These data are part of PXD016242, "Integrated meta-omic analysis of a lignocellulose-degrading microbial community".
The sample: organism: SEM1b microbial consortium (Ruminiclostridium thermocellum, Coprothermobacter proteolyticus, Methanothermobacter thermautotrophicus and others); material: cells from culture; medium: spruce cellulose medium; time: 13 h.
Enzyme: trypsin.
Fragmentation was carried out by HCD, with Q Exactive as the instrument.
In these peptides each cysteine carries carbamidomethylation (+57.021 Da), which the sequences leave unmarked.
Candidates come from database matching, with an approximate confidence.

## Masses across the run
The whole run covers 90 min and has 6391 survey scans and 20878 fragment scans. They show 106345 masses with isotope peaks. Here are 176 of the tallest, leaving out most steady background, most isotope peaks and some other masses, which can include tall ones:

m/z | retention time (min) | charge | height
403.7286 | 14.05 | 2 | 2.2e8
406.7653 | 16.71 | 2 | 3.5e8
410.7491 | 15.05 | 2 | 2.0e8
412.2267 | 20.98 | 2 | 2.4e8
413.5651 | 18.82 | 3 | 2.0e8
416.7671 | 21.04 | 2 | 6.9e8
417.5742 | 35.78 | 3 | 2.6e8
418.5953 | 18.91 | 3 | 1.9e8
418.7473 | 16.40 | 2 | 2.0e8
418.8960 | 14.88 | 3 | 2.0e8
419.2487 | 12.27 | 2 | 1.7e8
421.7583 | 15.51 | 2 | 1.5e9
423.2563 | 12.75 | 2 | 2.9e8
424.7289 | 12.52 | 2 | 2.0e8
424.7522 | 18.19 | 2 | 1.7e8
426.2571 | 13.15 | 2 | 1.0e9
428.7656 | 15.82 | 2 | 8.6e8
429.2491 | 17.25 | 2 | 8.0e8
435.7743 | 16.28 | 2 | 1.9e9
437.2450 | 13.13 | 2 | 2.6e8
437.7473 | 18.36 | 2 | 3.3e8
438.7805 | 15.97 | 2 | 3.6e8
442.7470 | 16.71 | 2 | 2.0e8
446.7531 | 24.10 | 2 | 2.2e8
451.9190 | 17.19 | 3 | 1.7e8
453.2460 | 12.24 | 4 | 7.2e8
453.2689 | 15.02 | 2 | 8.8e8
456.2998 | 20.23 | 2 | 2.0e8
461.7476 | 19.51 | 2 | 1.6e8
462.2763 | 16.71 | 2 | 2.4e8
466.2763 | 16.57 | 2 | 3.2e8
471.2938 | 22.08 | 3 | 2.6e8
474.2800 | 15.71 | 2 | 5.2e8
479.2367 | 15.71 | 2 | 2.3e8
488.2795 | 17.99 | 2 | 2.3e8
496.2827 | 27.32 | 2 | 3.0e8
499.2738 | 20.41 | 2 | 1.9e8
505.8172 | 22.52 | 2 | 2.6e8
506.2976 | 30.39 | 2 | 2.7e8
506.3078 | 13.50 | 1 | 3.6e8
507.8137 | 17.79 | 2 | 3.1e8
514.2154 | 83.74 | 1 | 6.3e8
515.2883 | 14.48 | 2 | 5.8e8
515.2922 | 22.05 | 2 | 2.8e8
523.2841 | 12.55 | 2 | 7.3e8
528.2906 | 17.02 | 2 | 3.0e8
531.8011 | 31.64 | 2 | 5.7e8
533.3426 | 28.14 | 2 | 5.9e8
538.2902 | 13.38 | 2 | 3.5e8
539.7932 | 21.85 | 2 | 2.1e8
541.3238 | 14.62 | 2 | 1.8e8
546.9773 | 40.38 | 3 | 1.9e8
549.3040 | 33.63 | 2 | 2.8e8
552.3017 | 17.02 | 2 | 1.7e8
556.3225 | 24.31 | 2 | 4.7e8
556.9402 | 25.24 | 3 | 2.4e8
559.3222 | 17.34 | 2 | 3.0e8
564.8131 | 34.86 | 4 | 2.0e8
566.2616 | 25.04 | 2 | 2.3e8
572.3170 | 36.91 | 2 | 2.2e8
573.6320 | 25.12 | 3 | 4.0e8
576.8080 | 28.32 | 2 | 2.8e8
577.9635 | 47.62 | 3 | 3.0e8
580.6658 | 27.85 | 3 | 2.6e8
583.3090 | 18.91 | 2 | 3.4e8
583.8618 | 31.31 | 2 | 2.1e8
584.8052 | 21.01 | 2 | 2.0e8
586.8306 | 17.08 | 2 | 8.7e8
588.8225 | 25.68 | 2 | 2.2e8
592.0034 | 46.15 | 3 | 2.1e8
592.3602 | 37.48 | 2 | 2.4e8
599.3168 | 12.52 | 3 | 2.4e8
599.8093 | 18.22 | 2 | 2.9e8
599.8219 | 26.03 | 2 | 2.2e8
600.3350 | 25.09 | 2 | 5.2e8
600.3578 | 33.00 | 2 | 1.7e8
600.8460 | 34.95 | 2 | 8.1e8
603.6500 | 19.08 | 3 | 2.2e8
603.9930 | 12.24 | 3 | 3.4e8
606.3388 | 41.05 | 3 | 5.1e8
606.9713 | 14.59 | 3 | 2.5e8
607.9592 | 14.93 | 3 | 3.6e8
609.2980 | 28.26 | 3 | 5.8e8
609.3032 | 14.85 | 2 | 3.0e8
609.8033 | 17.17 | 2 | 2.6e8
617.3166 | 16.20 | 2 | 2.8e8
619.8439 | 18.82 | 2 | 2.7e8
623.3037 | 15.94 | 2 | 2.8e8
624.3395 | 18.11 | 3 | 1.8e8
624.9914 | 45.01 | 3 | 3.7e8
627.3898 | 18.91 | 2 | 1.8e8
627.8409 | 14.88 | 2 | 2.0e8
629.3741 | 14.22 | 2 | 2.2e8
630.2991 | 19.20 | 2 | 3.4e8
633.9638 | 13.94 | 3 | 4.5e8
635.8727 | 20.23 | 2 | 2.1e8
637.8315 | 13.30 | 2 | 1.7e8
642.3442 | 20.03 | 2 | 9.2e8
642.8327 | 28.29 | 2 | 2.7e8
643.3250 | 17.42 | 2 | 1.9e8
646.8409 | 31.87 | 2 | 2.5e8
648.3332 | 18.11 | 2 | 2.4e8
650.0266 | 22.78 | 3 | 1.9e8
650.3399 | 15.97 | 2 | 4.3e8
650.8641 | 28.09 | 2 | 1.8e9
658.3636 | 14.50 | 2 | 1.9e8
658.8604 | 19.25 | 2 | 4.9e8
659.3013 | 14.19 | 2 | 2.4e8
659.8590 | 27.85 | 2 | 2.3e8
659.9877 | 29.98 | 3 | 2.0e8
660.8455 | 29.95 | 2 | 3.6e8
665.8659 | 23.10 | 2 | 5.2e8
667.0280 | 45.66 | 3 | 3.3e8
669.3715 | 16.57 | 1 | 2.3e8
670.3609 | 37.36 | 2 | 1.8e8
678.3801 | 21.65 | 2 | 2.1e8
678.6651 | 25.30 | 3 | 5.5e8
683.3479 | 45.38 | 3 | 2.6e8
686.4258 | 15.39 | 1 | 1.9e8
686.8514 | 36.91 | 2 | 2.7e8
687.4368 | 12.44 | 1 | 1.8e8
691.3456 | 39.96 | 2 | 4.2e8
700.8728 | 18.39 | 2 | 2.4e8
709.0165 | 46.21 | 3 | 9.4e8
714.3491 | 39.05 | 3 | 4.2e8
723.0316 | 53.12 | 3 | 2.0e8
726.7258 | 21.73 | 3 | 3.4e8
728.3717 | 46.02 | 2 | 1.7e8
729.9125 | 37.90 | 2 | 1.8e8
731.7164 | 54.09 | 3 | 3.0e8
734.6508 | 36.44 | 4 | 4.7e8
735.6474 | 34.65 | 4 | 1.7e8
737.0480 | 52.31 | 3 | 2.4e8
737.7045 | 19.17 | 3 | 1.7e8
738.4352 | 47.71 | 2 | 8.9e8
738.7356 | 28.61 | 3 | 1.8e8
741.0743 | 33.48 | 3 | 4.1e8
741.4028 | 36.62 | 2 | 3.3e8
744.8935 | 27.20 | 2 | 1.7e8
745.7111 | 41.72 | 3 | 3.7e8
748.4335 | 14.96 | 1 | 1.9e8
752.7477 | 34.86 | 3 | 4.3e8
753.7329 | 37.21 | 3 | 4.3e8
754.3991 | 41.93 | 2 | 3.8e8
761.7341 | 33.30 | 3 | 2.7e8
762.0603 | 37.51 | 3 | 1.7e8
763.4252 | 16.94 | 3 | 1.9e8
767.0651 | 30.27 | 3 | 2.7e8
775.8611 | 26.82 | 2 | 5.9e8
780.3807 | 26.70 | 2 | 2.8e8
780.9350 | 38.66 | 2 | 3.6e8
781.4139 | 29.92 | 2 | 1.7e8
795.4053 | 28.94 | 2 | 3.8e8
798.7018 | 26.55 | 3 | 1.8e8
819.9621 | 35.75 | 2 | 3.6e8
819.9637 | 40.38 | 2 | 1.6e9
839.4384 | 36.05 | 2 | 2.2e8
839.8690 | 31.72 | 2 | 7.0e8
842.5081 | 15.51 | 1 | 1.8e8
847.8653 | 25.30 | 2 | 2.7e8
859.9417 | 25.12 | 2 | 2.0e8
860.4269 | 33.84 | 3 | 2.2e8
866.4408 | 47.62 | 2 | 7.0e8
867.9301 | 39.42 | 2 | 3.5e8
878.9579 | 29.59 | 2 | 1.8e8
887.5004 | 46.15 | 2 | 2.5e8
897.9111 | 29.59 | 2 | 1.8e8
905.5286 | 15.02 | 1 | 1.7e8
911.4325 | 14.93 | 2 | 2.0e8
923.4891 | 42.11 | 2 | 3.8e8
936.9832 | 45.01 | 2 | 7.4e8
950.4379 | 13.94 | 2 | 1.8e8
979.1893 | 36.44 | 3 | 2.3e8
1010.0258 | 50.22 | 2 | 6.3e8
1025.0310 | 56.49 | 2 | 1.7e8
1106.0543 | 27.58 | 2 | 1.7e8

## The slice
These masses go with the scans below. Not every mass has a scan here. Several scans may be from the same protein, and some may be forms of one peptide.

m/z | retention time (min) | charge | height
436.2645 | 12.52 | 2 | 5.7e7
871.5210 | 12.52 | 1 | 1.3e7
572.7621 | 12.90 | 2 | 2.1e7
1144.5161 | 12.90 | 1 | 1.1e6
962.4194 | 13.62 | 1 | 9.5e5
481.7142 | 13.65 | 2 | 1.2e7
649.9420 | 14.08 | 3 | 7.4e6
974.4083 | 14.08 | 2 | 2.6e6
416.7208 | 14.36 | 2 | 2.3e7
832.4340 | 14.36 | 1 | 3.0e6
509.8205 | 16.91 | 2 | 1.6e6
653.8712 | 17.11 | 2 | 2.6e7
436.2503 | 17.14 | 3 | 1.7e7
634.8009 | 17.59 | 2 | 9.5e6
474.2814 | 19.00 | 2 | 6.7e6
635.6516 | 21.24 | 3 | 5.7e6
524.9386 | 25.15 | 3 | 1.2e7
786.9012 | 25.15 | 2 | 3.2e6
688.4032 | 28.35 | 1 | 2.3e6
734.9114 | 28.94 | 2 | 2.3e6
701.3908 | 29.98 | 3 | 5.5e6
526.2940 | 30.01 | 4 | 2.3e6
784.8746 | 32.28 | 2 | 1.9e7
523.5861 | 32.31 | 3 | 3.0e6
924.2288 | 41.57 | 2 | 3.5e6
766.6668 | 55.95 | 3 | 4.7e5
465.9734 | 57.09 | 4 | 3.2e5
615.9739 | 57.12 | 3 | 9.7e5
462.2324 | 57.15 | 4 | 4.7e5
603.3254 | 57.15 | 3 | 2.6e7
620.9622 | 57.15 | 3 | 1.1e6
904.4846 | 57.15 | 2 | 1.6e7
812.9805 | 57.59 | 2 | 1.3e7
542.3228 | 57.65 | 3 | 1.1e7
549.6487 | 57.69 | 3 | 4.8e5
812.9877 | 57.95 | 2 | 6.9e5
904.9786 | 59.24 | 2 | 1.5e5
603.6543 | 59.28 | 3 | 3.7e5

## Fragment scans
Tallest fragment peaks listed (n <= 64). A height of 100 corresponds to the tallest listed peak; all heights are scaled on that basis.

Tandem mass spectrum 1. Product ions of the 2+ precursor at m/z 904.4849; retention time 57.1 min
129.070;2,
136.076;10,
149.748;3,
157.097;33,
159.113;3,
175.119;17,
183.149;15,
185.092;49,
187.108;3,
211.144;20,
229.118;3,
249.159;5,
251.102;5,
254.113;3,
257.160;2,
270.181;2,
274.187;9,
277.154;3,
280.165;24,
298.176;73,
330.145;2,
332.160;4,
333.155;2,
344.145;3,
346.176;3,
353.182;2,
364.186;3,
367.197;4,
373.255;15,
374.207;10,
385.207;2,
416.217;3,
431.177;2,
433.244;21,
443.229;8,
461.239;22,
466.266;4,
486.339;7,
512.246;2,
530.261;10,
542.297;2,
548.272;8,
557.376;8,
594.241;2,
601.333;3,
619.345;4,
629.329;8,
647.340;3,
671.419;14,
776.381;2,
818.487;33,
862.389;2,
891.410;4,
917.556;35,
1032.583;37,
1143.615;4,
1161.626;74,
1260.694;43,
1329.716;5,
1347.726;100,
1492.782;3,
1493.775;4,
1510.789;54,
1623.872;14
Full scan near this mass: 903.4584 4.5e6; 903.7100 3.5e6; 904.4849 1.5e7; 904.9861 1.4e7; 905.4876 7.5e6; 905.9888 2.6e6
Proposed peptides:
1. SPLYSVEDVFNAIVVR (0.99)
From: Homoserine dehydrogenase (Cthe_1376, A3DF79, Acetivibrio thermocellus)
Annotation:
Imm-Y	136.076
a2	157.097
int. SV-CO	159.113
y1	175.119
int. PL-CO	183.149
b2	185.092
int. SV	187.108
int. PL	211.144
int. VE	229.118
int. LY-CO	249.159
int. YS	251.102
y2-NH3	257.160
a3	270.181
y2	274.187
int. LY	277.154
b3-H2O	280.165
b3	298.176
int. FNA	333.155
int. VED	344.145
int. LYS-H2O	346.176
int. LYS	364.186
y3	373.255
int. PLY	374.207
int. SVED	431.177
a4	433.244
b4-H2O	443.229
b4	461.239
y4	486.339
b5-H2O	530.261
b5	548.272
y5	557.376
a6	619.345
b6-H2O	629.329
b6	647.340
y6	671.419
b7	776.381
y7	818.487
b8	891.410
y8	917.556
y9	1032.583
y10-H2O	1143.615
y10	1161.626
y11	1260.694
y12-H2O	1329.716
y12	1347.726
y13-H2O	1492.782
y13-H2O 13C	1493.775
y13	1510.789
y14	1623.872

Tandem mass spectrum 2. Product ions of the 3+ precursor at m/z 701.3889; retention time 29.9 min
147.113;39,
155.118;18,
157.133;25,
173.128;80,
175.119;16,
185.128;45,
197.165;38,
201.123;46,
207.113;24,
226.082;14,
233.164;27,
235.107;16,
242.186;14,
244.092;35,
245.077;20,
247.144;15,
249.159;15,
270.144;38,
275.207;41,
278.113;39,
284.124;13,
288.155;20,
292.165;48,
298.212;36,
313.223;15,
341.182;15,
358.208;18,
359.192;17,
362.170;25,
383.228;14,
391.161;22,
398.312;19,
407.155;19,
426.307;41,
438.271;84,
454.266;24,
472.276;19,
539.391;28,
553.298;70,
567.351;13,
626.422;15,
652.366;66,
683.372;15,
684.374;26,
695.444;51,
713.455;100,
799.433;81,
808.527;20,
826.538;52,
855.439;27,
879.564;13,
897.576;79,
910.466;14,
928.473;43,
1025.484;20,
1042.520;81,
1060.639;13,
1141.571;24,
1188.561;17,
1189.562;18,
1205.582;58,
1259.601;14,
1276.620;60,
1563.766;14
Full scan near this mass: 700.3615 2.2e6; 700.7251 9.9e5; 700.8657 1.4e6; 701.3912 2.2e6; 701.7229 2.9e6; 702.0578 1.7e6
Proposed peptides:
1. KIAILSSIAYNEFVDYKK (0.99)
From: Homoserine dehydrogenase (Cthe_1376, A3DF79, Acetivibrio thermocellus)
Annotation:
y1	147.113
int. IA-CO	157.133
int. LS-CO	173.128
int. IA	185.128
int. LS	201.123
int. AY-CO	207.113
int. NE-H2O	226.082
int. AY	235.107
b2	242.186
int. NE	244.092
int. FV	247.144
int. LSS-H2O	270.144
y2	275.207
int. YN	278.113
int. LSS	288.155
int. YK	292.165
int. IAI	298.212
b3	313.223
int. SSIA	359.192
int. FVD	362.170
int. NEF	391.161
a4	398.312
int. YNE	407.155
b4	426.307
y3	438.271
b5	539.391
y4	553.298
b6	626.422
y5	652.366
b7-H2O	695.444
b7	713.455
y6	799.433
b8-H2O	808.527
b8	826.538
b9-H2O	879.564
b9	897.576
y7-H2O	910.466
y7	928.473
y8-NH3	1025.484
y8	1042.520
b10	1060.639
y9-NH3	1188.561
y9-NH3 13C	1189.562
y9	1205.582
y10-NH3	1259.601
y10	1276.620
y13	1563.766

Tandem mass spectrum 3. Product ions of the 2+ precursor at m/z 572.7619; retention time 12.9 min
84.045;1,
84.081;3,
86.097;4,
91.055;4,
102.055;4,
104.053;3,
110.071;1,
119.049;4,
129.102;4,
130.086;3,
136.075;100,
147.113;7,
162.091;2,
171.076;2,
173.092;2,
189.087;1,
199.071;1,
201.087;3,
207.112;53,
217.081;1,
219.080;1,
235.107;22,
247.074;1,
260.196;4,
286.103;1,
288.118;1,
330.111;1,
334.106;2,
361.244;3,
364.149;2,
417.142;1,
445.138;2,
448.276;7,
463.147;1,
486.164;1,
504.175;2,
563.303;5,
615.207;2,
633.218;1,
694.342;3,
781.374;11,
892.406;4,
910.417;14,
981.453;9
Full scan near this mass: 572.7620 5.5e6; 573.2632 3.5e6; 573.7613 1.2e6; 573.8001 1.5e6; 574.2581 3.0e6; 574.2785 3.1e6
Proposed peptides:
1. YAESMDSTIK (0.99)
From: Homoserine dehydrogenase (Cthe_1376, A3DF79, Acetivibrio thermocellus)
Annotation:
Imm-E-H2O	84.045
Imm-K-NH3	84.081
Imm-L/I	86.097
Imm-E	102.055
Imm-M	104.053
y1-H2O	129.102
y1-NH3	130.086
Imm-Y	136.075
y1	147.113
int. ST-H2O	171.076
int. AE-CO	173.092
int. ST	189.087
int. ES-H2O	199.071
int. AE	201.087
a2	207.112
int. ES	217.081
int. SM	219.080
b2	235.107
int. MD	247.074
y2	260.196
int. AES	288.118
int. SMD	334.106
y3	361.244
b3	364.149
y4	448.276
int. ESMD	463.147
y5	563.303
y6	694.342
y7	781.374
y8-H2O	892.406
y8	910.417
y9	981.453

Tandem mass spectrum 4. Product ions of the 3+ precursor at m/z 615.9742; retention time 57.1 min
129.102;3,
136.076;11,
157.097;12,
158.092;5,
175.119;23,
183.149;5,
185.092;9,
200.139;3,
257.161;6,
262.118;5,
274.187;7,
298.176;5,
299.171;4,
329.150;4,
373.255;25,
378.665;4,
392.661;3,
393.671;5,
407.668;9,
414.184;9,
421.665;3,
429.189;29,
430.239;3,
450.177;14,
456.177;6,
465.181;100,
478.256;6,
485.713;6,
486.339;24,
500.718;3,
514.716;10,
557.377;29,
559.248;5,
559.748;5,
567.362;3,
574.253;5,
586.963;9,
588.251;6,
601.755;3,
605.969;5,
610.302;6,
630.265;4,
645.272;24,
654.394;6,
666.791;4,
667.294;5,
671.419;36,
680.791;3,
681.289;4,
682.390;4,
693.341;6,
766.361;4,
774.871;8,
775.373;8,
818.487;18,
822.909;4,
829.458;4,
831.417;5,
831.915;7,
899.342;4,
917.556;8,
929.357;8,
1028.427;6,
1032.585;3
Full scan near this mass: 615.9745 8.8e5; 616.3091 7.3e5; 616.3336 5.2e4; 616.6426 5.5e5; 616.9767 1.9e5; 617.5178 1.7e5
Compared with scan 1, the neutral mass is about 37.95 Da heavier. Shared peaks include that scan's y2, y3, y4, y5, y6, y7, y8 and y9. Shifted by that mass: scan 1's b8 to 929.357.
Proposed peptides:
1. SPLYSVEDVFNAIVVR and a calcium ion in place of two protons (+37.947 Da), position not fixed by the fragments (0.90)
From: Homoserine dehydrogenase (Cthe_1376, A3DF79, Acetivibrio thermocellus)
Annotation:
Imm-Y	136.076
a2	157.097
y1-NH3	158.092
y1	175.119
b2	185.092
y2-NH3	257.161
int. FN	262.118
y2	274.187
b3	298.176
int. NAI	299.171
y3	373.255
y4	486.339
y5	557.377
y15+++	586.963
precursor-NH3+++	610.302
y6-NH3	654.394
y6	671.419
y12++	693.341
y13-NH3++	766.361
y13++	774.871
y13++ 13C	775.373
y7	818.487
y14++	831.417
y14++ 13C	831.915
y8	917.556
b8	929.357
b9	1028.427
y9	1032.585

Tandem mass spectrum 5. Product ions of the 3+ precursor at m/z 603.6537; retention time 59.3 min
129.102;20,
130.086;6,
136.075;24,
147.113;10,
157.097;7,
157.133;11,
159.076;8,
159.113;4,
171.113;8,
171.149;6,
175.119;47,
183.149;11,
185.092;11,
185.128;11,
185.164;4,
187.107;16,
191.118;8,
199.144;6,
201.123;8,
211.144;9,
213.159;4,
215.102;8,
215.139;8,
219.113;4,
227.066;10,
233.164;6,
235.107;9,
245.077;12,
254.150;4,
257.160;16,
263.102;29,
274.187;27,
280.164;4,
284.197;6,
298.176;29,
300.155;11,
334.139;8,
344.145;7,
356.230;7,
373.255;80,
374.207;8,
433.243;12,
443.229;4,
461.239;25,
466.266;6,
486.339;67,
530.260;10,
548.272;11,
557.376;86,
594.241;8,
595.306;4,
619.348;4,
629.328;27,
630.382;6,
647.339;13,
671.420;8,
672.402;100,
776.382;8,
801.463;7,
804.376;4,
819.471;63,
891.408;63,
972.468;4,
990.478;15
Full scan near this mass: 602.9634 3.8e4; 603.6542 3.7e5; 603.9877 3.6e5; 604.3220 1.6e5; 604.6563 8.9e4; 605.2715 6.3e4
Against scan 1, the neutral mass is about 0.98 Da heavier. Shared peaks include that scan's b6, b7, b8, y1, y2, y3, y4 and y5. Moved by the same mass: that scan's y6 to 672.402, y7 to 819.471.
Proposed peptides:
1. SPLYSVEDVFN[Deamidated]AIVVR (0.99)
From: Homoserine dehydrogenase (Cthe_1376, A3DF79, Acetivibrio thermocellus)
Annotation:
Imm-Y	136.075
a2	157.097
int. AI-CO	157.133
int. SV-CO	159.113
int. VV-CO	171.149
y1	175.119
int. PL-CO	183.149
b2	185.092
int. AI	185.128
int. IV-CO	185.164
int. SV	187.107
int. VV	199.144
int. PL	211.144
int. IV	213.159
int. DV	215.102
int. ED-H2O	227.066
int. FN[Deamidated]-CO	235.107
int. ED	245.077
y2-NH3	257.160
int. FN[Deamidated]	263.102
y2	274.187
b3-H2O	280.164
int. AIV	284.197
b3	298.176
int. N[Deamidated]AI	300.155
int. FN[Deamidated]A	334.139
int. VED	344.145
y3-NH3	356.230
y3	373.255
int. PLY	374.207
a4	433.243
b4-H2O	443.229
b4	461.239
y4	486.339
b5-H2O	530.260
b5	548.272
y5	557.376
a6	619.348
b6-H2O	629.328
b6	647.339
y6	672.402
b7	776.382
y7	819.471
b8	891.408
b9-H2O	972.468
b9	990.478

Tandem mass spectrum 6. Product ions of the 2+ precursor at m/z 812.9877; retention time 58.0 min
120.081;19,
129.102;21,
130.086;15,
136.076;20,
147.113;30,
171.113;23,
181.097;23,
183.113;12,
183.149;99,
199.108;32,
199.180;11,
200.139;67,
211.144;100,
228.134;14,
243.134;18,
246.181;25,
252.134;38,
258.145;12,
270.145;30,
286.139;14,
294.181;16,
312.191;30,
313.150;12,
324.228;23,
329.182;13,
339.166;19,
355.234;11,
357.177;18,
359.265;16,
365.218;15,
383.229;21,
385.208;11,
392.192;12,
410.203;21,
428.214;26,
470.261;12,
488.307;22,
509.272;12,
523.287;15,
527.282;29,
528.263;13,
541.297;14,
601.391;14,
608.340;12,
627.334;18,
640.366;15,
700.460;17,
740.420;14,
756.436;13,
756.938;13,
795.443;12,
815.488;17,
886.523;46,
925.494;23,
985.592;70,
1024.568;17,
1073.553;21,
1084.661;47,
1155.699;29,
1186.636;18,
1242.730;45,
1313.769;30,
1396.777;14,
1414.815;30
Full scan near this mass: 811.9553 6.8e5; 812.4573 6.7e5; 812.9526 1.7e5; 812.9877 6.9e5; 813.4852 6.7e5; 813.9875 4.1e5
Proposed peptides:
1. LPTASAVVADVIEIVK (0.90)
From: Homoserine dehydrogenase (Cthe_1376, A3DF79, Acetivibrio thermocellus)
Annotation:
y1-H2O	129.102
y1-NH3	130.086
y1	147.113
int. AV	171.113
int. PT-H2O	181.097
a2	183.149
int. PT	199.108
b2	211.144
int. IE	243.134
y2	246.181
int. PTA-H2O	252.134
int. SAV	258.145
int. PTA	270.145
int. VAD	286.139
b3-H2O	294.181
b3	312.191
int. ASAV	329.182
a4	355.234
int. PTAS	357.177
y3	359.265
b4-H2O	365.218
b4	383.229
int. VVAD	385.208
int. PTASA	428.214
b5	470.261
y4	488.307
b6-H2O	523.287
int. PTASAV	527.282
b6	541.297
y5	601.391
b7	640.366
y6	700.460
y15++	756.436
y15++ 13C	756.938
y7	815.488
y8	886.523
b10	925.494
y9	985.592
b11	1024.568
y10	1084.661
y11	1155.699
y12	1242.730
y13	1313.769
y14	1414.815

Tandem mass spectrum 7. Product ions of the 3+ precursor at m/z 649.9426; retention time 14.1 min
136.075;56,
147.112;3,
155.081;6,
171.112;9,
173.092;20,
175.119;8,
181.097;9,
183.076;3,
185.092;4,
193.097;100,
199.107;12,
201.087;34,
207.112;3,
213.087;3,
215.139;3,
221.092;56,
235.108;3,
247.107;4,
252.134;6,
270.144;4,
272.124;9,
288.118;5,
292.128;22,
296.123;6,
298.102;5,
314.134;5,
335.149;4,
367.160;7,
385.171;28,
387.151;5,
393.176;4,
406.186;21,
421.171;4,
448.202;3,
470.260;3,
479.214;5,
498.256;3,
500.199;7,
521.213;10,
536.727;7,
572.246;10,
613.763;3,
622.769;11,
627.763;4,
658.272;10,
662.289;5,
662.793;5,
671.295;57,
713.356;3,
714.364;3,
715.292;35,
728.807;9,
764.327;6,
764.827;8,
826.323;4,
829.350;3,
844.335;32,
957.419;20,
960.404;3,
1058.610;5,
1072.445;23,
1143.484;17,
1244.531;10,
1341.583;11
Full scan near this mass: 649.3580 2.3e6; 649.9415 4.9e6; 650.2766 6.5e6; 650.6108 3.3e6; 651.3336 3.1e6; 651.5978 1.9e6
Proposed peptides:
1. GYAEADPTADIEGHDACR (0.99)
From: Homoserine dehydrogenase (Cthe_1376, A3DF79, Acetivibrio thermocellus)
Annotation:
Imm-Y	136.075
int. TA-H2O	155.081
int. PT-CO	171.112
int. TA	173.092
y1	175.119
int. PT-H2O	181.097
int. AE-H2O	183.076
int. DP-CO	185.092
a2	193.097
int. PT	199.107
int. AE	201.087
int. YA-CO	207.112
int. DP	213.087
b2	221.092
int. YA	235.108
int. PTA-H2O	252.134
int. PTA	270.144
int. AEA	272.124
int. TAD	288.118
b3	292.128
int. DPT-H2O	296.123
int. DPT	314.134
y2	335.149
int. ADPT	385.171
int. AEAD	387.151
a4	393.176
y3	406.186
b4	421.171
y8++	479.214
int. PTADI	498.256
y4	521.213
y9++	536.727
y10++	572.246
y11-H2O++	613.763
y11++	622.769
y5	658.272
y12-H2O++	662.289
y12-H2O++ 13C	662.793
y12++	671.295
y6	715.292
y13++	728.807
y14++	764.327
y14++ 13C	764.827
y7-H2O	826.323
y7	844.335
y8	957.419
y9	1072.445
y10	1143.484
y11	1244.531
y12	1341.583

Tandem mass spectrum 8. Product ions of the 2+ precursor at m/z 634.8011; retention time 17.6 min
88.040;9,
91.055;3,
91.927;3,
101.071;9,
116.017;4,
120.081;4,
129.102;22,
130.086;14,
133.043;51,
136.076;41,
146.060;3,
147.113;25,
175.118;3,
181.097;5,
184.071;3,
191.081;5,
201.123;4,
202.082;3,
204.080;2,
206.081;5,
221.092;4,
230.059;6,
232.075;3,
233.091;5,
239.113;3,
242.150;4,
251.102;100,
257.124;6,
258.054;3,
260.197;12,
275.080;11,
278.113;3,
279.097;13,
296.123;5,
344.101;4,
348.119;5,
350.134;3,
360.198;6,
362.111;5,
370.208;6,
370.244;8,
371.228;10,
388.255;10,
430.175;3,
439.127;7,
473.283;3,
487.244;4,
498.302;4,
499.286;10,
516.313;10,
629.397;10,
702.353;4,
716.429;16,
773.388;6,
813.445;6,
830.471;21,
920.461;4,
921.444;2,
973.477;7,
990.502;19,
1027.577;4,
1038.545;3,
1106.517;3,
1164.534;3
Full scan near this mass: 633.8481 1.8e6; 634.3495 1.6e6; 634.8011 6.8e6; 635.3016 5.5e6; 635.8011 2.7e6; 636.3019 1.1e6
Proposed peptides:
1. DYCNSLQQLK (0.99)
From: Homoserine dehydrogenase (Cthe_1376, A3DF79, Acetivibrio thermocellus)
Annotation:
a1	88.040
Imm-Q	101.071
y1-H2O	129.102
y1-NH3	130.086
Imm-C(cam)	133.043
Imm-Y	136.076
y1	147.113
int. NS-H2O	184.071
int. SL	201.123
int. NS	202.082
int. LQ	242.150
a2	251.102
int. QQ	257.124
y2	260.197
int. CN	275.080
b2	279.097
int. CNS-H2O	344.101
int. CNS	362.111
int. LQQ	370.208
y3-H2O	370.244
y3-NH3	371.228
y3	388.255
b3	439.127
y8-NH3++	487.244
y4-H2O	498.302
y4-NH3	499.286
y4	516.313
y5	629.397
y6	716.429
y7-NH3	813.445
y7	830.471
y8-NH3	973.477
y8	990.502

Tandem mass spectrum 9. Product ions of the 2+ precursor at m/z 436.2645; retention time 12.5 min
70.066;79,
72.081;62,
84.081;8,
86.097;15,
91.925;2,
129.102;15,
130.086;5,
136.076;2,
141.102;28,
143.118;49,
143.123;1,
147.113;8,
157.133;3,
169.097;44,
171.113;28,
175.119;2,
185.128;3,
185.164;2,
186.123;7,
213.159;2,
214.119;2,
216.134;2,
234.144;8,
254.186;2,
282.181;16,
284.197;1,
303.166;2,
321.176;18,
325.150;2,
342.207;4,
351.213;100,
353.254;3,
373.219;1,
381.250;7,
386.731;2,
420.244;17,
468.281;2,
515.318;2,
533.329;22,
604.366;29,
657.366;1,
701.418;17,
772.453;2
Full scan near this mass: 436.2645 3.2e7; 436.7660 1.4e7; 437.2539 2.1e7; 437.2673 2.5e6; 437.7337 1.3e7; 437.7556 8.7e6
Proposed peptides:
1. VAPAIVSSK (0.99)
From: Homoserine dehydrogenase (Cthe_1376, A3DF79, Acetivibrio thermocellus)
Annotation:
Imm-P	70.066
Imm-V	72.081
Imm-K-NH3	84.081
Imm-L/I	86.097
y1-H2O	129.102
y1-NH3	130.086
int. AP-CO	141.102
a2	143.118
y1	147.113
int. AI-CO	157.133
int. AP	169.097
b2	171.113
int. AI	185.128
int. IV-CO	185.164
int. IV	213.159
y2-H2O	216.134
y2	234.144
int. PAI	282.181
int. AIV	284.197
y3-H2O	303.166
y3	321.176
y7-H2O++	342.207
y7++	351.213
int. PAIV	381.250
y8++	386.731
y4	420.244
int. PAIVS	468.281
y5-H2O	515.318
y5	533.329
y6	604.366
y7	701.418
y8	772.453

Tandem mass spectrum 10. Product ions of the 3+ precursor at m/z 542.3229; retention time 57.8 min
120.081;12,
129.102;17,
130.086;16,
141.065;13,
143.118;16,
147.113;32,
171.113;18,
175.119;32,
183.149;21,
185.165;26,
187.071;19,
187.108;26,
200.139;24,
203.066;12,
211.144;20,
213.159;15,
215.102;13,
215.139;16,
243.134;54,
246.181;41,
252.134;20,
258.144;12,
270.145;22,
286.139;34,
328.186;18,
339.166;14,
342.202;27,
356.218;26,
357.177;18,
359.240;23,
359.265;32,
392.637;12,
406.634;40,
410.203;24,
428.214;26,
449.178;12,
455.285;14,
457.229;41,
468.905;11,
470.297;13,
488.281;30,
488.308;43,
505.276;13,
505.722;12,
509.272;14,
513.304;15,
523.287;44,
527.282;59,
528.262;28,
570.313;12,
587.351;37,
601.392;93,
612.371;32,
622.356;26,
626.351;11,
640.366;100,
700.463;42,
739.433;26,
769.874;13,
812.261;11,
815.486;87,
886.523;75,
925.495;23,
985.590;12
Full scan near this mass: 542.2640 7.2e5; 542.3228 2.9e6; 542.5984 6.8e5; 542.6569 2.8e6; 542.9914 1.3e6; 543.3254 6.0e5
Same neutral mass as scan 6, at another charge and at about the same time. Recurring here: that scan's y2, y3, y4, y5, y6, y7, y8 and y9.
Proposed peptides:
1. LPTASAVVADVIEIVK (0.99)
From: Homoserine dehydrogenase (Cthe_1376, A3DF79, Acetivibrio thermocellus)
Annotation:
y1-H2O	129.102
y1-NH3	130.086
int. AV-CO	143.118
y1	147.113
int. AV	171.113
a2	183.149
int. VI-CO	185.165
int. AD	187.071
int. DV-CO	187.108
b2	211.144
int. VI	213.159
int. DV	215.102
int. IE-CO	215.139
int. IE	243.134
y2	246.181
int. PTA-H2O	252.134
int. SAV	258.144
int. PTA	270.145
int. VAD	286.139
int. DVI	328.186
int. VIE	342.202
int. IEI	356.218
int. PTAS	357.177
y3	359.265
int. PTASA	428.214
int. VIEI	455.285
int. DVIE	457.229
y4-H2O	470.297
y4	488.308
b6-H2O	523.287
int. PTASAV	527.282
y5	601.392
a7	612.371
b7-H2O	622.356
b7	640.366
y6	700.463
b8	739.433
y7	815.486
y8	886.523
b10	925.495
y9	985.590

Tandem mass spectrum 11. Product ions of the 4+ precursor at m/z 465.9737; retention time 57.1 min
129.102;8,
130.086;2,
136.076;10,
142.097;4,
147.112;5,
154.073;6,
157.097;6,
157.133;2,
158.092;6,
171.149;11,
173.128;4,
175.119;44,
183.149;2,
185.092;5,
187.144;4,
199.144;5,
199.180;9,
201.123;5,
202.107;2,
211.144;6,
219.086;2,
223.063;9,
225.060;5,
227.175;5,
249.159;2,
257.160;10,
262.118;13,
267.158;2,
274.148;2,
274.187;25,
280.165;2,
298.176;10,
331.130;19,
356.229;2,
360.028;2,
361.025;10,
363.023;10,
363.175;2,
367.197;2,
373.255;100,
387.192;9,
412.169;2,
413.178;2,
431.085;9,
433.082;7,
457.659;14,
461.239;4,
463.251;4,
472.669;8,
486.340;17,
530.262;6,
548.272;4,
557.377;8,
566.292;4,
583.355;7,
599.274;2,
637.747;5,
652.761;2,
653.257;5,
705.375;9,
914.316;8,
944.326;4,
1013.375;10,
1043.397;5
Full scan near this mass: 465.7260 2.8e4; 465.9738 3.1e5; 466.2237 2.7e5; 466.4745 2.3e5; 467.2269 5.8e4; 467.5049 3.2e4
Against scan 1, the neutral mass is about 52.91 Da heavier. Shared peaks include that scan's b3, b4, b5, y1, y2, y3, y4 and y5. Moved by the same mass: that scan's b8 to 944.326.
Proposed peptides:
1. SPLYSVEDVFNAIVVR + an iron(III) ion in place of three protons (+52.911 Da) (site open) (0.90)
From: Homoserine dehydrogenase (Cthe_1376, A3DF79, Acetivibrio thermocellus)
Annotation:
Imm-Y	136.076
a2	157.097
y1-NH3	158.092
int. VV-CO	171.149
y1	175.119
int. PL-CO	183.149
b2	185.092
int. VV	199.144
int. PL	211.144
y2-NH3	257.160
int. FN	262.118
y2	274.187
b3-H2O	280.165
b3	298.176
y3-NH3	356.229
y3	373.255
b4	461.239
y4	486.340
b5-H2O	530.262
b5	548.272
y5	557.377
b8	944.326
b9	1043.397

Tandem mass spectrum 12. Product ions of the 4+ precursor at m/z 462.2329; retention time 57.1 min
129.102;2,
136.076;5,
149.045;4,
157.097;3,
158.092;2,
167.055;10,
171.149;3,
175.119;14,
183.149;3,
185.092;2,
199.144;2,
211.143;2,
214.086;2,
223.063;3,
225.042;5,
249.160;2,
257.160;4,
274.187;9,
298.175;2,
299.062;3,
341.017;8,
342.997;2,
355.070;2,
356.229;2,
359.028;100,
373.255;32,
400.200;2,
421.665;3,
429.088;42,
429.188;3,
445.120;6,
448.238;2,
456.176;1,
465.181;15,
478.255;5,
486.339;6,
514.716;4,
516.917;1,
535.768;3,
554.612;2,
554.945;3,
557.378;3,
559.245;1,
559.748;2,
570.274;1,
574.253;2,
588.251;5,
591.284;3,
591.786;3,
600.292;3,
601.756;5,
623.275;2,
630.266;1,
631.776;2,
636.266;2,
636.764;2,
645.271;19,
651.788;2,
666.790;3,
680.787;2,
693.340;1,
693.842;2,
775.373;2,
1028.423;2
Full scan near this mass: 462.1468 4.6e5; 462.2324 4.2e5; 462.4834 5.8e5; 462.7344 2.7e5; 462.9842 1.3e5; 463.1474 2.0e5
The same neutral mass as scan 4, at another charge and at about the same time. A modification may sit on another residue here, which would move the fragments between the two sites. Shared peaks include that scan's b3, b9, y1, y2, y3, y4, y5 and y12++.
Proposed peptides:
1. SPLYSVEDVFNAIVVR + a calcium ion in place of two protons (+37.947 Da) (site open) (0.90)
From: Homoserine dehydrogenase (Cthe_1376, A3DF79, Acetivibrio thermocellus)
Annotation:
Imm-Y	136.076
a2	157.097
y1-NH3	158.092
y1	175.119
b2	185.092
y2-NH3	257.160
y2	274.187
b3	298.175
y3-NH3	356.229
y3	373.255
y4	486.339
y9++	535.768
y5	557.378
y10-H2O++	591.284
y10-H2O++ 13C	591.786
y10++	600.292
y12++	693.340
y12++ 13C	693.842
b9	1028.423

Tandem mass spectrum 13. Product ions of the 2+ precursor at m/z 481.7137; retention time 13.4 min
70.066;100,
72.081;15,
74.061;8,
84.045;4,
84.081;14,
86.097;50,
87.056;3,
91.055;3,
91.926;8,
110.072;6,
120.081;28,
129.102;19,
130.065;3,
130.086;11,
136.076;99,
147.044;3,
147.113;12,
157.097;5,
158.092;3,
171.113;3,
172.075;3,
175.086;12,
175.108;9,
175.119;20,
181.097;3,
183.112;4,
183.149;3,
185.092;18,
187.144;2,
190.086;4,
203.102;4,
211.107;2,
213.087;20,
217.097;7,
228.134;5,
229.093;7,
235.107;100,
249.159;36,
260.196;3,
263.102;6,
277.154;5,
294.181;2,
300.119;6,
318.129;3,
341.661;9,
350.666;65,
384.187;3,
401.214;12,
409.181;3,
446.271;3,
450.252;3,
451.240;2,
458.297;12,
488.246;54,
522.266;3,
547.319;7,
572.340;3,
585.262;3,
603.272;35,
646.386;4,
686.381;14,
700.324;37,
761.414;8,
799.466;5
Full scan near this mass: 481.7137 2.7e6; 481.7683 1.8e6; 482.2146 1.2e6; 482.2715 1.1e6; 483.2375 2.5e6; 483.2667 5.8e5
Proposed peptides:
1. DFPDSPER (0.98)
From: Homoserine dehydrogenase (Cthe_1376, A3DF79, Acetivibrio thermocellus)
Annotation:
Imm-P	70.066
Imm-E-H2O	84.045
Imm-F	120.081
int. SP-CO	157.097
y1-NH3	158.092
y1	175.119
int. SP	185.092
int. PD	213.087
a2	235.107
b2	263.102
int. PDS	300.119
y6-H2O++	341.661
y6++	350.666
y3-NH3	384.187
y3	401.214
y4	488.246
y5-H2O	585.262
y5	603.272
y6	700.324

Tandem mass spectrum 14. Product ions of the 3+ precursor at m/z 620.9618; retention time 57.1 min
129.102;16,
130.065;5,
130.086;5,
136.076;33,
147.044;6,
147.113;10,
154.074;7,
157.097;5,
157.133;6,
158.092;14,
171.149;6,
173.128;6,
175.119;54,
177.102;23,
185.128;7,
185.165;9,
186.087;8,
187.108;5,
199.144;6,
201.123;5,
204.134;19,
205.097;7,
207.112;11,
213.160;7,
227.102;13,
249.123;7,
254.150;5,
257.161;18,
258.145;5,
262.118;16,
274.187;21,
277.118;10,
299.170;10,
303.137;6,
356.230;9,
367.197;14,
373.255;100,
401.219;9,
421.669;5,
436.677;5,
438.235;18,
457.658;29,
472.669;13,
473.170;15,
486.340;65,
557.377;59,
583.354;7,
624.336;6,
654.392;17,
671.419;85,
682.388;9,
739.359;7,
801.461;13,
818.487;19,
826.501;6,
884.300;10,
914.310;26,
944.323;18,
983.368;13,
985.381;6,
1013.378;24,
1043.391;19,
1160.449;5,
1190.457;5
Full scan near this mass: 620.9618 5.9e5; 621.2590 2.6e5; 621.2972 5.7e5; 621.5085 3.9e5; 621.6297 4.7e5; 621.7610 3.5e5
The same neutral mass as scan 11, in a different charge state and at about the same time. Shared peaks include that scan's b8, b9, y1, y2, y3, y4 and y5.
Proposed peptides:
1. SPLYSVEDVFNAIVVR and an iron(III) ion in place of three protons (+52.911 Da), position not fixed by the fragments (0.90)
From: Homoserine dehydrogenase (Cthe_1376, A3DF79, Acetivibrio thermocellus)
Annotation:
Imm-Y	136.076
a2	157.097
int. AI-CO	157.133
y1-NH3	158.092
int. VV-CO	171.149
y1	175.119
int. AI	185.128
int. IV-CO	185.165
int. NA	186.087
int. SV	187.108
int. VV	199.144
int. IV	213.160
y2-NH3	257.161
int. FN	262.118
y2	274.187
int. NAI	299.170
y3-NH3	356.230
y3	373.255
y4	486.340
y5	557.377
y6-NH3	654.392
y6	671.419
y7-NH3	801.461
y7	818.487
b8	944.323
b9	1043.391
b10	1190.457

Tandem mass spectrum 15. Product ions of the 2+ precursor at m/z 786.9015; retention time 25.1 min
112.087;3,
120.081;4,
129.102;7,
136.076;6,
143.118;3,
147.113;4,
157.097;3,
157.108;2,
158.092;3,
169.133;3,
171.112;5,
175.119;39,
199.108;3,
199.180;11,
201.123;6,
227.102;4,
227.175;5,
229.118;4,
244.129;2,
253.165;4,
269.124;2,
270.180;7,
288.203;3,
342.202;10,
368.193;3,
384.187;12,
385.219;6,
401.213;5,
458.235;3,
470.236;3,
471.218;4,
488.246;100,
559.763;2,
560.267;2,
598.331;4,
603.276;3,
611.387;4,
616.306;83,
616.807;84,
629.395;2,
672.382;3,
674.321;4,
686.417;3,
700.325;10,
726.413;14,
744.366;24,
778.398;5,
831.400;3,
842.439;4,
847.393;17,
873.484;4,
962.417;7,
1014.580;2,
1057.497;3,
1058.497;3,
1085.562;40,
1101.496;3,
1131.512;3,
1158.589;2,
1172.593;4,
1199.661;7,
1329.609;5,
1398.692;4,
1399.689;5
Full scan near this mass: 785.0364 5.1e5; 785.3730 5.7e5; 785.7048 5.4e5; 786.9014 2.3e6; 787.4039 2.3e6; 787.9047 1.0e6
Compared with scan 13, the neutral mass is about 610.38 Da heavier. Recurring here: that scan's y1, y3, y4, y5 and y6. Moved by the same mass: that scan's b2 to 873.484 (b7 here).
Proposed peptides:
1. ILDIRDFPDSPER (0.99)
From: Homoserine dehydrogenase (Cthe_1376, A3DF79, Acetivibrio thermocellus)
Annotation:
Imm-R-NH3	112.087
Imm-F	120.081
y1-H2O	157.108
y1-NH3	158.092
y1	175.119
int. PE-CO	199.108
a2	199.180
int. LD-CO	201.123
int. PE	227.102
b2	227.175
int. LD	229.118
b3	342.202
y3-NH3	384.187
int. DIR	385.219
y3	401.213
y4-H2O	470.236
y4-NH3	471.218
y4	488.246
y9++	559.763
y9++ 13C	560.267
y5	603.276
b5	611.387
y10++	616.306
y10++ 13C	616.807
y6	700.325
b6	726.413
y7	847.393
b7	873.484
y8	962.417
b9	1085.562
y9-NH3	1101.496
b10	1172.593
y11-NH3	1329.609
b12	1398.692
b12 13C	1399.689

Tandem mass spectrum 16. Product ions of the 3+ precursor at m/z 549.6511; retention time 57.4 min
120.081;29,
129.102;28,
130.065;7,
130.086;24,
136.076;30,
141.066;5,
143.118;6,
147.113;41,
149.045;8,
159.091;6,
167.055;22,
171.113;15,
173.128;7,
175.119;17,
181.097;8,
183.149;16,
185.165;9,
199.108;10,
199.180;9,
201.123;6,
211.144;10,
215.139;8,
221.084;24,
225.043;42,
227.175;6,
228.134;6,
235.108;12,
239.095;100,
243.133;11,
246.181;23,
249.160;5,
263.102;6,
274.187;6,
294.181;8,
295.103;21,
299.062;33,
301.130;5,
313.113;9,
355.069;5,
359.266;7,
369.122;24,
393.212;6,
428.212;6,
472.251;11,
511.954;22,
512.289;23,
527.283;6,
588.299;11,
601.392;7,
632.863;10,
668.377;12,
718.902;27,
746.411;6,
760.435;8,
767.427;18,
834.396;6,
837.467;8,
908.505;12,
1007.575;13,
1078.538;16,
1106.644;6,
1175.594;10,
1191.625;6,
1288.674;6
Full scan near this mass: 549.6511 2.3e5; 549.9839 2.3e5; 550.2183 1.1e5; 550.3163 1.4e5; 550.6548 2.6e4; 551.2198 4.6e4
Against scan 6, this peptide measures about 21.97 Da heavier. The peaks in common include scan 6's b2, y1, y2, y3 and y5. Moved by the same mass, divided by the ion's charge: scan 6's y7 to 837.467, y8 to 908.505, y9 to 1007.575, y10 to 1106.644, y15++ to 767.427.
Proposed peptides:
1. LPTASAVVADVIEIVK and a sodium ion in place of a proton (+21.982 Da), position not fixed by the fragments (0.90)
From: Homoserine dehydrogenase (Cthe_1376, A3DF79, Acetivibrio thermocellus)
Annotation:
y1-H2O	129.102
y1-NH3	130.086
y1	147.113
a2	183.149
b2	211.144
y2	246.181
b3-H2O	294.181
y3	359.266
int. PTASA	428.212
y15+++	511.954
y15+++ 13C	512.289
int. PTASAV	527.283
y5	601.392
y12++	632.863
y13++	668.377
y14++	718.902
y15++	767.427
y7	837.467
y8	908.505
y9	1007.575
y10	1106.644
b13	1288.674

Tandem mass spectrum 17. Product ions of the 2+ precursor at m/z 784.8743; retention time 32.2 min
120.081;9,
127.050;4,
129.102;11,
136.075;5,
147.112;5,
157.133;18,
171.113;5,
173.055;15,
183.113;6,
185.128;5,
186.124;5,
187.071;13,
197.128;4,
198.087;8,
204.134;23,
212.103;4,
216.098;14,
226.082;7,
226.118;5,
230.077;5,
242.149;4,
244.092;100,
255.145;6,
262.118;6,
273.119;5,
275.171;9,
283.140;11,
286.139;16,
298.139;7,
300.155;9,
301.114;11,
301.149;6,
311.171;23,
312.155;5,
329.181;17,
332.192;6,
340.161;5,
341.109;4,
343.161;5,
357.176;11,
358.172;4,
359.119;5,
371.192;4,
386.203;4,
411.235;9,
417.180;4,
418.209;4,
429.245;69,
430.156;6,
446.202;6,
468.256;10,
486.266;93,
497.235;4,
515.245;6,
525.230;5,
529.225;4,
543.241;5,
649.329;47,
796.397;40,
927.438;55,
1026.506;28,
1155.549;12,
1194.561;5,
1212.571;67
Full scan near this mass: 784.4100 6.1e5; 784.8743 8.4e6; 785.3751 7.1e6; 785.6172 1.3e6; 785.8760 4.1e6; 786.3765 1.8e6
Proposed peptides:
1. GDAIGEVMFYGPGAGK (0.99)
From: Homoserine dehydrogenase (Cthe_1376, A3DF79, Acetivibrio thermocellus)
Annotation:
Imm-F	120.081
y1-H2O	129.102
Imm-Y	136.075
y1	147.112
int. AI-CO	157.133
int. IG	171.113
b2	173.055
int. AI	185.128
y2-H2O	186.124
int. DA	187.071
y2	204.134
int. GPG	212.103
a3	216.098
b3-H2O	226.082
int. PGA	226.118
int. AIG	242.149
b3	244.092
y3	275.171
int. GPGA	283.140
int. GEV	286.139
int. DAI	300.155
a4	329.181
y4	332.192
b4	357.176
int. AIGE	371.192
int. GEVM	417.180
y5	429.245
y6	486.266
a6	515.245
b6-H2O	525.230
b6	543.241
y7	649.329
y8	796.397
y9	927.438
y10	1026.506
y11	1155.549
y12-H2O	1194.561
y12	1212.571

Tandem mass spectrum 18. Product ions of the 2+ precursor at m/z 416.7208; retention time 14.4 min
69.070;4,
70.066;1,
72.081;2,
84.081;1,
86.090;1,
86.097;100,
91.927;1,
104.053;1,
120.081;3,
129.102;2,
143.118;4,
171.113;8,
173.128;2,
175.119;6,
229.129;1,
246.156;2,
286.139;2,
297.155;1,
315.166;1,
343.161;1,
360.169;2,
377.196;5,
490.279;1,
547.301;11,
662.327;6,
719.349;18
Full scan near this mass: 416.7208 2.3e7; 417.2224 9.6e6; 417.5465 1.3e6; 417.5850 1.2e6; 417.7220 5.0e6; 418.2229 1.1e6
Proposed peptides:
1. IGDGIMAR (0.99)
From: Homoserine dehydrogenase (Cthe_1376, A3DF79, Acetivibrio thermocellus)
Annotation:
Imm-L/I	86.097
Imm-M	104.053
a2	143.118
b2	171.113
y1	175.119
y2-NH3	229.129
y2	246.156
b3	286.139
a4	315.166
b4	343.161
y3-NH3	360.169
y3	377.196
y4	490.279
y5	547.301
y6	662.327
y7	719.349

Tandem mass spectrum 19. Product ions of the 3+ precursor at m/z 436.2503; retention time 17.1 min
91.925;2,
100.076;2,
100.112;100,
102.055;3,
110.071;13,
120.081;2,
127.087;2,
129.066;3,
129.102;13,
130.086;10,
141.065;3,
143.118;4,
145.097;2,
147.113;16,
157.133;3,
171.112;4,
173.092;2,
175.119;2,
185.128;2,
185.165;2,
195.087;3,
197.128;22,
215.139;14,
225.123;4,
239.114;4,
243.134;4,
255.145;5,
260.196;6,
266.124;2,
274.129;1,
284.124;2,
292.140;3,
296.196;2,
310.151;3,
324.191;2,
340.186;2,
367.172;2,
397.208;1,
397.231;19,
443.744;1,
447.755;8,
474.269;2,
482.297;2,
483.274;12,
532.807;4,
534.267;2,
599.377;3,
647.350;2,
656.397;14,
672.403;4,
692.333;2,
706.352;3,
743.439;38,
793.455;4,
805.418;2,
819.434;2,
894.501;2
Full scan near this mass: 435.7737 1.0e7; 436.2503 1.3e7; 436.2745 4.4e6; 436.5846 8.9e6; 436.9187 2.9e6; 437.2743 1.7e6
Proposed peptides:
1. ELVATHGPELLK (0.99)
From: Homoserine dehydrogenase (Cthe_1376, A3DF79, Acetivibrio thermocellus)
Annotation:
a1	102.055
Imm-H	110.071
y1-H2O	129.102
y1-NH3	130.086
y1	147.113
a2	215.139
b2-H2O	225.123
b2	243.134
y2	260.196
int. GPE	284.124
int. HGP	292.140
int. ATH	310.151
b3-H2O	324.191
int. PEL	340.186
int. ATHG	367.172
int. GPEL	397.208
y7++	397.231
y8++	447.755
y9-H2O++	474.269
y9++	483.274
y10++	532.807
y5	599.377
y6	656.397
y7	793.455
b8	805.418
y8	894.501

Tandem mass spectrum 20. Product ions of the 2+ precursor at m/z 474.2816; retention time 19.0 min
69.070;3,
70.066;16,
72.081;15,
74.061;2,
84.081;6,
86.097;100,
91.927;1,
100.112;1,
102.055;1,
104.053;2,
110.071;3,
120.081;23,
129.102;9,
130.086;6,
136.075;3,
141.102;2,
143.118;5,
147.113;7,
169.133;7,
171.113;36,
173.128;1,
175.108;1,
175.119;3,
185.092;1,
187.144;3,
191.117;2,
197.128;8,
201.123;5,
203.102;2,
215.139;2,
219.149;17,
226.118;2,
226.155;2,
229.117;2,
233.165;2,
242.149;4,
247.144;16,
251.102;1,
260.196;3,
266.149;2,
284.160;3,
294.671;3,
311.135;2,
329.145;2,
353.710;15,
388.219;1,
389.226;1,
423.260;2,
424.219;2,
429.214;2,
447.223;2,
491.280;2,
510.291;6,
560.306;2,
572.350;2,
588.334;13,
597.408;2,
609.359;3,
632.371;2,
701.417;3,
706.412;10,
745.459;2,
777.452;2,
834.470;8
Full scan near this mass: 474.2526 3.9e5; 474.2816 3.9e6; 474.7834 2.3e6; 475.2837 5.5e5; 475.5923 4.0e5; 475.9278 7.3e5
Proposed peptides:
1. IGAPVSYLK (0.99)
From: Threonine synthase (DNK57_01200, A0A842YKT3, Methanothermobacter thermautotrophicus)
Annotation:
Imm-P	70.066
Imm-V	72.081
Imm-K-NH3	84.081
Imm-L/I	86.097
y1-H2O	129.102
y1-NH3	130.086
Imm-Y	136.075
a2	143.118
y1	147.113
int. PV-CO	169.133
b2	171.113
int. PV	197.128
int. GAP	226.118
b3	242.149
int. SY	251.102
y2	260.196
int. PVS-H2O	266.149
int. PVS	284.160
y6++	353.710
y7++	389.226
y3	423.260
int. PVSY	447.223
y4	510.291
int. PVSYL	560.306
y5	609.359
y6	706.412
y7	777.452
y8	834.470

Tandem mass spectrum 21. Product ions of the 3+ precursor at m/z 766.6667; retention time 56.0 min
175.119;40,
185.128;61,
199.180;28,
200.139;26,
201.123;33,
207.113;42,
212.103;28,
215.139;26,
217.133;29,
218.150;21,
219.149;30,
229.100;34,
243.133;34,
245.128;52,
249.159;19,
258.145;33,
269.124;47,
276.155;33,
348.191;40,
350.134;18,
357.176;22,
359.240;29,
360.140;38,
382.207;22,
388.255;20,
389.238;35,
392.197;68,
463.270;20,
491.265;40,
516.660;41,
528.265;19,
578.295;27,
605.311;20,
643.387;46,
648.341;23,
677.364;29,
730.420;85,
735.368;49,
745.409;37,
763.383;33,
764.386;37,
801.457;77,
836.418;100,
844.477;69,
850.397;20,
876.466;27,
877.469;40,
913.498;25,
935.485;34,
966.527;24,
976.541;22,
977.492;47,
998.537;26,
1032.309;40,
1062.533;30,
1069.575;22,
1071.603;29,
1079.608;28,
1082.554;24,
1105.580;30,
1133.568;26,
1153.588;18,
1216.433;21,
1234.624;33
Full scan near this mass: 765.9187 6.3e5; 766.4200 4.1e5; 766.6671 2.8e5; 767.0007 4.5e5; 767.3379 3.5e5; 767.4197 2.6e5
Proposed peptides:
1. AYDASVQDELAFVTSCVLEK, carrying an iron(III) ion in place of three protons (+52.911 Da) at an undetermined site (0.40)
From: Homoserine dehydrogenase (Cthe_1376, A3DF79, Acetivibrio thermocellus), if the peptide is right
Annotation:
a2	207.113
y2-H2O	258.145
y2	276.155
int. FVT	348.191
y3	389.238
y5	648.341
y6	735.368
y7	836.418
y8	935.485
b9	1032.309
y9	1082.554
y10	1153.588
b11	1216.433

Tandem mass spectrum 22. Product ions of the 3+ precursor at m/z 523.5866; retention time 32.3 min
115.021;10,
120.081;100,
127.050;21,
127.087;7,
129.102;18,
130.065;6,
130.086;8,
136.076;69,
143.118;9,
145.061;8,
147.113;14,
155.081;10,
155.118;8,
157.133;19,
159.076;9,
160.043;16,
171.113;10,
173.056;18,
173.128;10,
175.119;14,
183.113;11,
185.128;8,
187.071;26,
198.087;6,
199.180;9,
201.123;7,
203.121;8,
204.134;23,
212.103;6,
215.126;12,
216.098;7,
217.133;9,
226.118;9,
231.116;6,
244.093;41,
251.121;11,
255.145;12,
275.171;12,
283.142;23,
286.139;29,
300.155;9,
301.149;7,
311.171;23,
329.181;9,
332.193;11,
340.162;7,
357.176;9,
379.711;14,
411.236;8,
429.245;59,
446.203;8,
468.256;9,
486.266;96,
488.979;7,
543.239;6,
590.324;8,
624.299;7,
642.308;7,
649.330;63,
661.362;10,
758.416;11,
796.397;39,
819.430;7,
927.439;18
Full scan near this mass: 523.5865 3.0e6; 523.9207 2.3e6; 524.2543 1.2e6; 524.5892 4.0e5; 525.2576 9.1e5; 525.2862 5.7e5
The same neutral mass as scan 17, at another charge and at about the same time. Recurring here: that scan's y2, y3, y4, y5, y6, y7, y8 and y9.
Proposed peptides:
1. GDAIGEVMFYGPGAGK (0.99)
From: Homoserine dehydrogenase (Cthe_1376, A3DF79, Acetivibrio thermocellus)
Annotation:
Imm-F	120.081
int. GP-CO	127.087
y1-H2O	129.102
y1-NH3	130.086
Imm-Y	136.076
int. IG-CO	143.118
a2	145.061
y1	147.113
int. GP	155.081
int. AI-CO	157.133
int. DA-CO	159.076
int. IG	171.113
b2	173.056
int. AI	185.128
int. DA	187.071
int. VM-CO	203.121
y2	204.134
int. GPG	212.103
y5++	215.126
a3	216.098
int. PGA	226.118
int. VM	231.116
b3	244.093
y3	275.171
int. GPGA	283.142
int. GEV	286.139
int. DAI	300.155
a4	329.181
y4	332.193
b4	357.176
y5	429.245
y6	486.266
b6	543.239
b7-H2O	624.299
b7	642.308
y7	649.330
y8	796.397
y9	927.439

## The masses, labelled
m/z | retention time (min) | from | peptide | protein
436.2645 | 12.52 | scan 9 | VAPAIVSSK | Homoserine dehydrogenase (A3DF79)
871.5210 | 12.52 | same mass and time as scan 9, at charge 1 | VAPAIVSSK | Homoserine dehydrogenase (A3DF79)
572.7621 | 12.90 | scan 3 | YAESMDSTIK | Homoserine dehydrogenase (A3DF79)
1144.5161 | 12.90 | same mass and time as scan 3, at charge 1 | YAESMDSTIK | Homoserine dehydrogenase (A3DF79)
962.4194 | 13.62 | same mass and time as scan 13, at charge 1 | DFPDSPER | Homoserine dehydrogenase (A3DF79)
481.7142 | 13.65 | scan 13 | DFPDSPER | Homoserine dehydrogenase (A3DF79)
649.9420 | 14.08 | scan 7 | GYAEADPTADIEGHDACR | Homoserine dehydrogenase (A3DF79)
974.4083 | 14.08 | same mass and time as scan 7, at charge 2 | GYAEADPTADIEGHDACR | Homoserine dehydrogenase (A3DF79)
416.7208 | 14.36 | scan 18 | IGDGIMAR | Homoserine dehydrogenase (A3DF79)
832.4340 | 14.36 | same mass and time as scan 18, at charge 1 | IGDGIMAR | Homoserine dehydrogenase (A3DF79)
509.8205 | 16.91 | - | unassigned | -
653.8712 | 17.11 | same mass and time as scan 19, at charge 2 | ELVATHGPELLK | Homoserine dehydrogenase (A3DF79)
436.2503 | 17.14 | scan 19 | ELVATHGPELLK | Homoserine dehydrogenase (A3DF79)
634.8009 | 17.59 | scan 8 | DYCNSLQQLK | Homoserine dehydrogenase (A3DF79)
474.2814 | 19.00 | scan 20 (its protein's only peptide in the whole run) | IGAPVSYLK | Threonine synthase (A0A842YKT3) (rests on one peptide)
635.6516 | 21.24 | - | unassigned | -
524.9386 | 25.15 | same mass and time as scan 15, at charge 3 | ILDIRDFPDSPER | Homoserine dehydrogenase (A3DF79)
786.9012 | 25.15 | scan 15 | ILDIRDFPDSPER | Homoserine dehydrogenase (A3DF79)
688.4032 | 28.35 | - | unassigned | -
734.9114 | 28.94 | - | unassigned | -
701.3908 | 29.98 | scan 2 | KIAILSSIAYNEFVDYKK | Homoserine dehydrogenase (A3DF79)
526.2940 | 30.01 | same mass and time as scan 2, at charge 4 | KIAILSSIAYNEFVDYKK | Homoserine dehydrogenase (A3DF79)
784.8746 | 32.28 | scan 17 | GDAIGEVMFYGPGAGK | Homoserine dehydrogenase (A3DF79)
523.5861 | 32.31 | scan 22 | GDAIGEVMFYGPGAGK | Homoserine dehydrogenase (A3DF79)
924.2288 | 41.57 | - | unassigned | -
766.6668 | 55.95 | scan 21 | AYDASVQDELAFVTSCVLEK, carrying an iron(III) ion in place of three protons (+52.911 Da) at an undetermined site (only a guess) | Homoserine dehydrogenase (A3DF79), if the peptide is right
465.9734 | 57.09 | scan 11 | SPLYSVEDVFNAIVVR with an iron(III) ion in place of three protons (+52.911 Da) (unlocalised) | Homoserine dehydrogenase (A3DF79)
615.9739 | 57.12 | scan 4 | SPLYSVEDVFNAIVVR with a calcium ion in place of two protons (+37.947 Da); the site is not settled | Homoserine dehydrogenase (A3DF79)
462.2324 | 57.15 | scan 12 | SPLYSVEDVFNAIVVR and a calcium ion in place of two protons (+37.947 Da), position not fixed by the fragments | Homoserine dehydrogenase (A3DF79)
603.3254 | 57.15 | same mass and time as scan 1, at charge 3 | SPLYSVEDVFNAIVVR | Homoserine dehydrogenase (A3DF79)
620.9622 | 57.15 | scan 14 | SPLYSVEDVFNAIVVR, carrying an iron(III) ion in place of three protons (+52.911 Da) at an undetermined site | Homoserine dehydrogenase (A3DF79)
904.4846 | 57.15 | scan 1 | SPLYSVEDVFNAIVVR | Homoserine dehydrogenase (A3DF79)
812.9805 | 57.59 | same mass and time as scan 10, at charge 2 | LPTASAVVADVIEIVK | Homoserine dehydrogenase (A3DF79)
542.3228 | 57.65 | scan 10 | LPTASAVVADVIEIVK | Homoserine dehydrogenase (A3DF79)
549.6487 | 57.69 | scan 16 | LPTASAVVADVIEIVK and a sodium ion in place of a proton (+21.982 Da), position not fixed by the fragments | Homoserine dehydrogenase (A3DF79)
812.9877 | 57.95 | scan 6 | LPTASAVVADVIEIVK | Homoserine dehydrogenase (A3DF79)
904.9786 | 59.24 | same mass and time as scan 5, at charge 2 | SPLYSVEDVFN[Deamidated]AIVVR | Homoserine dehydrogenase (A3DF79)
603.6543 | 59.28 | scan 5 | SPLYSVEDVFN[Deamidated]AIVVR | Homoserine dehydrogenase (A3DF79)

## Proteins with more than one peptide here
- Scans 1, 2, 3, 4, 5, 6, 7, 8, 9, 10, 11, 12, 13, 14, 15, 16, 17, 18, 19 and 22: 12 peptides of Homoserine dehydrogenase (Cthe_1376, A3DF79, Acetivibrio thermocellus). These scans cover residues 40-52, 101-112, 182-217, 233-242, 250-314 and 390-399 of its 415 residues. Scan 21 may belong here too.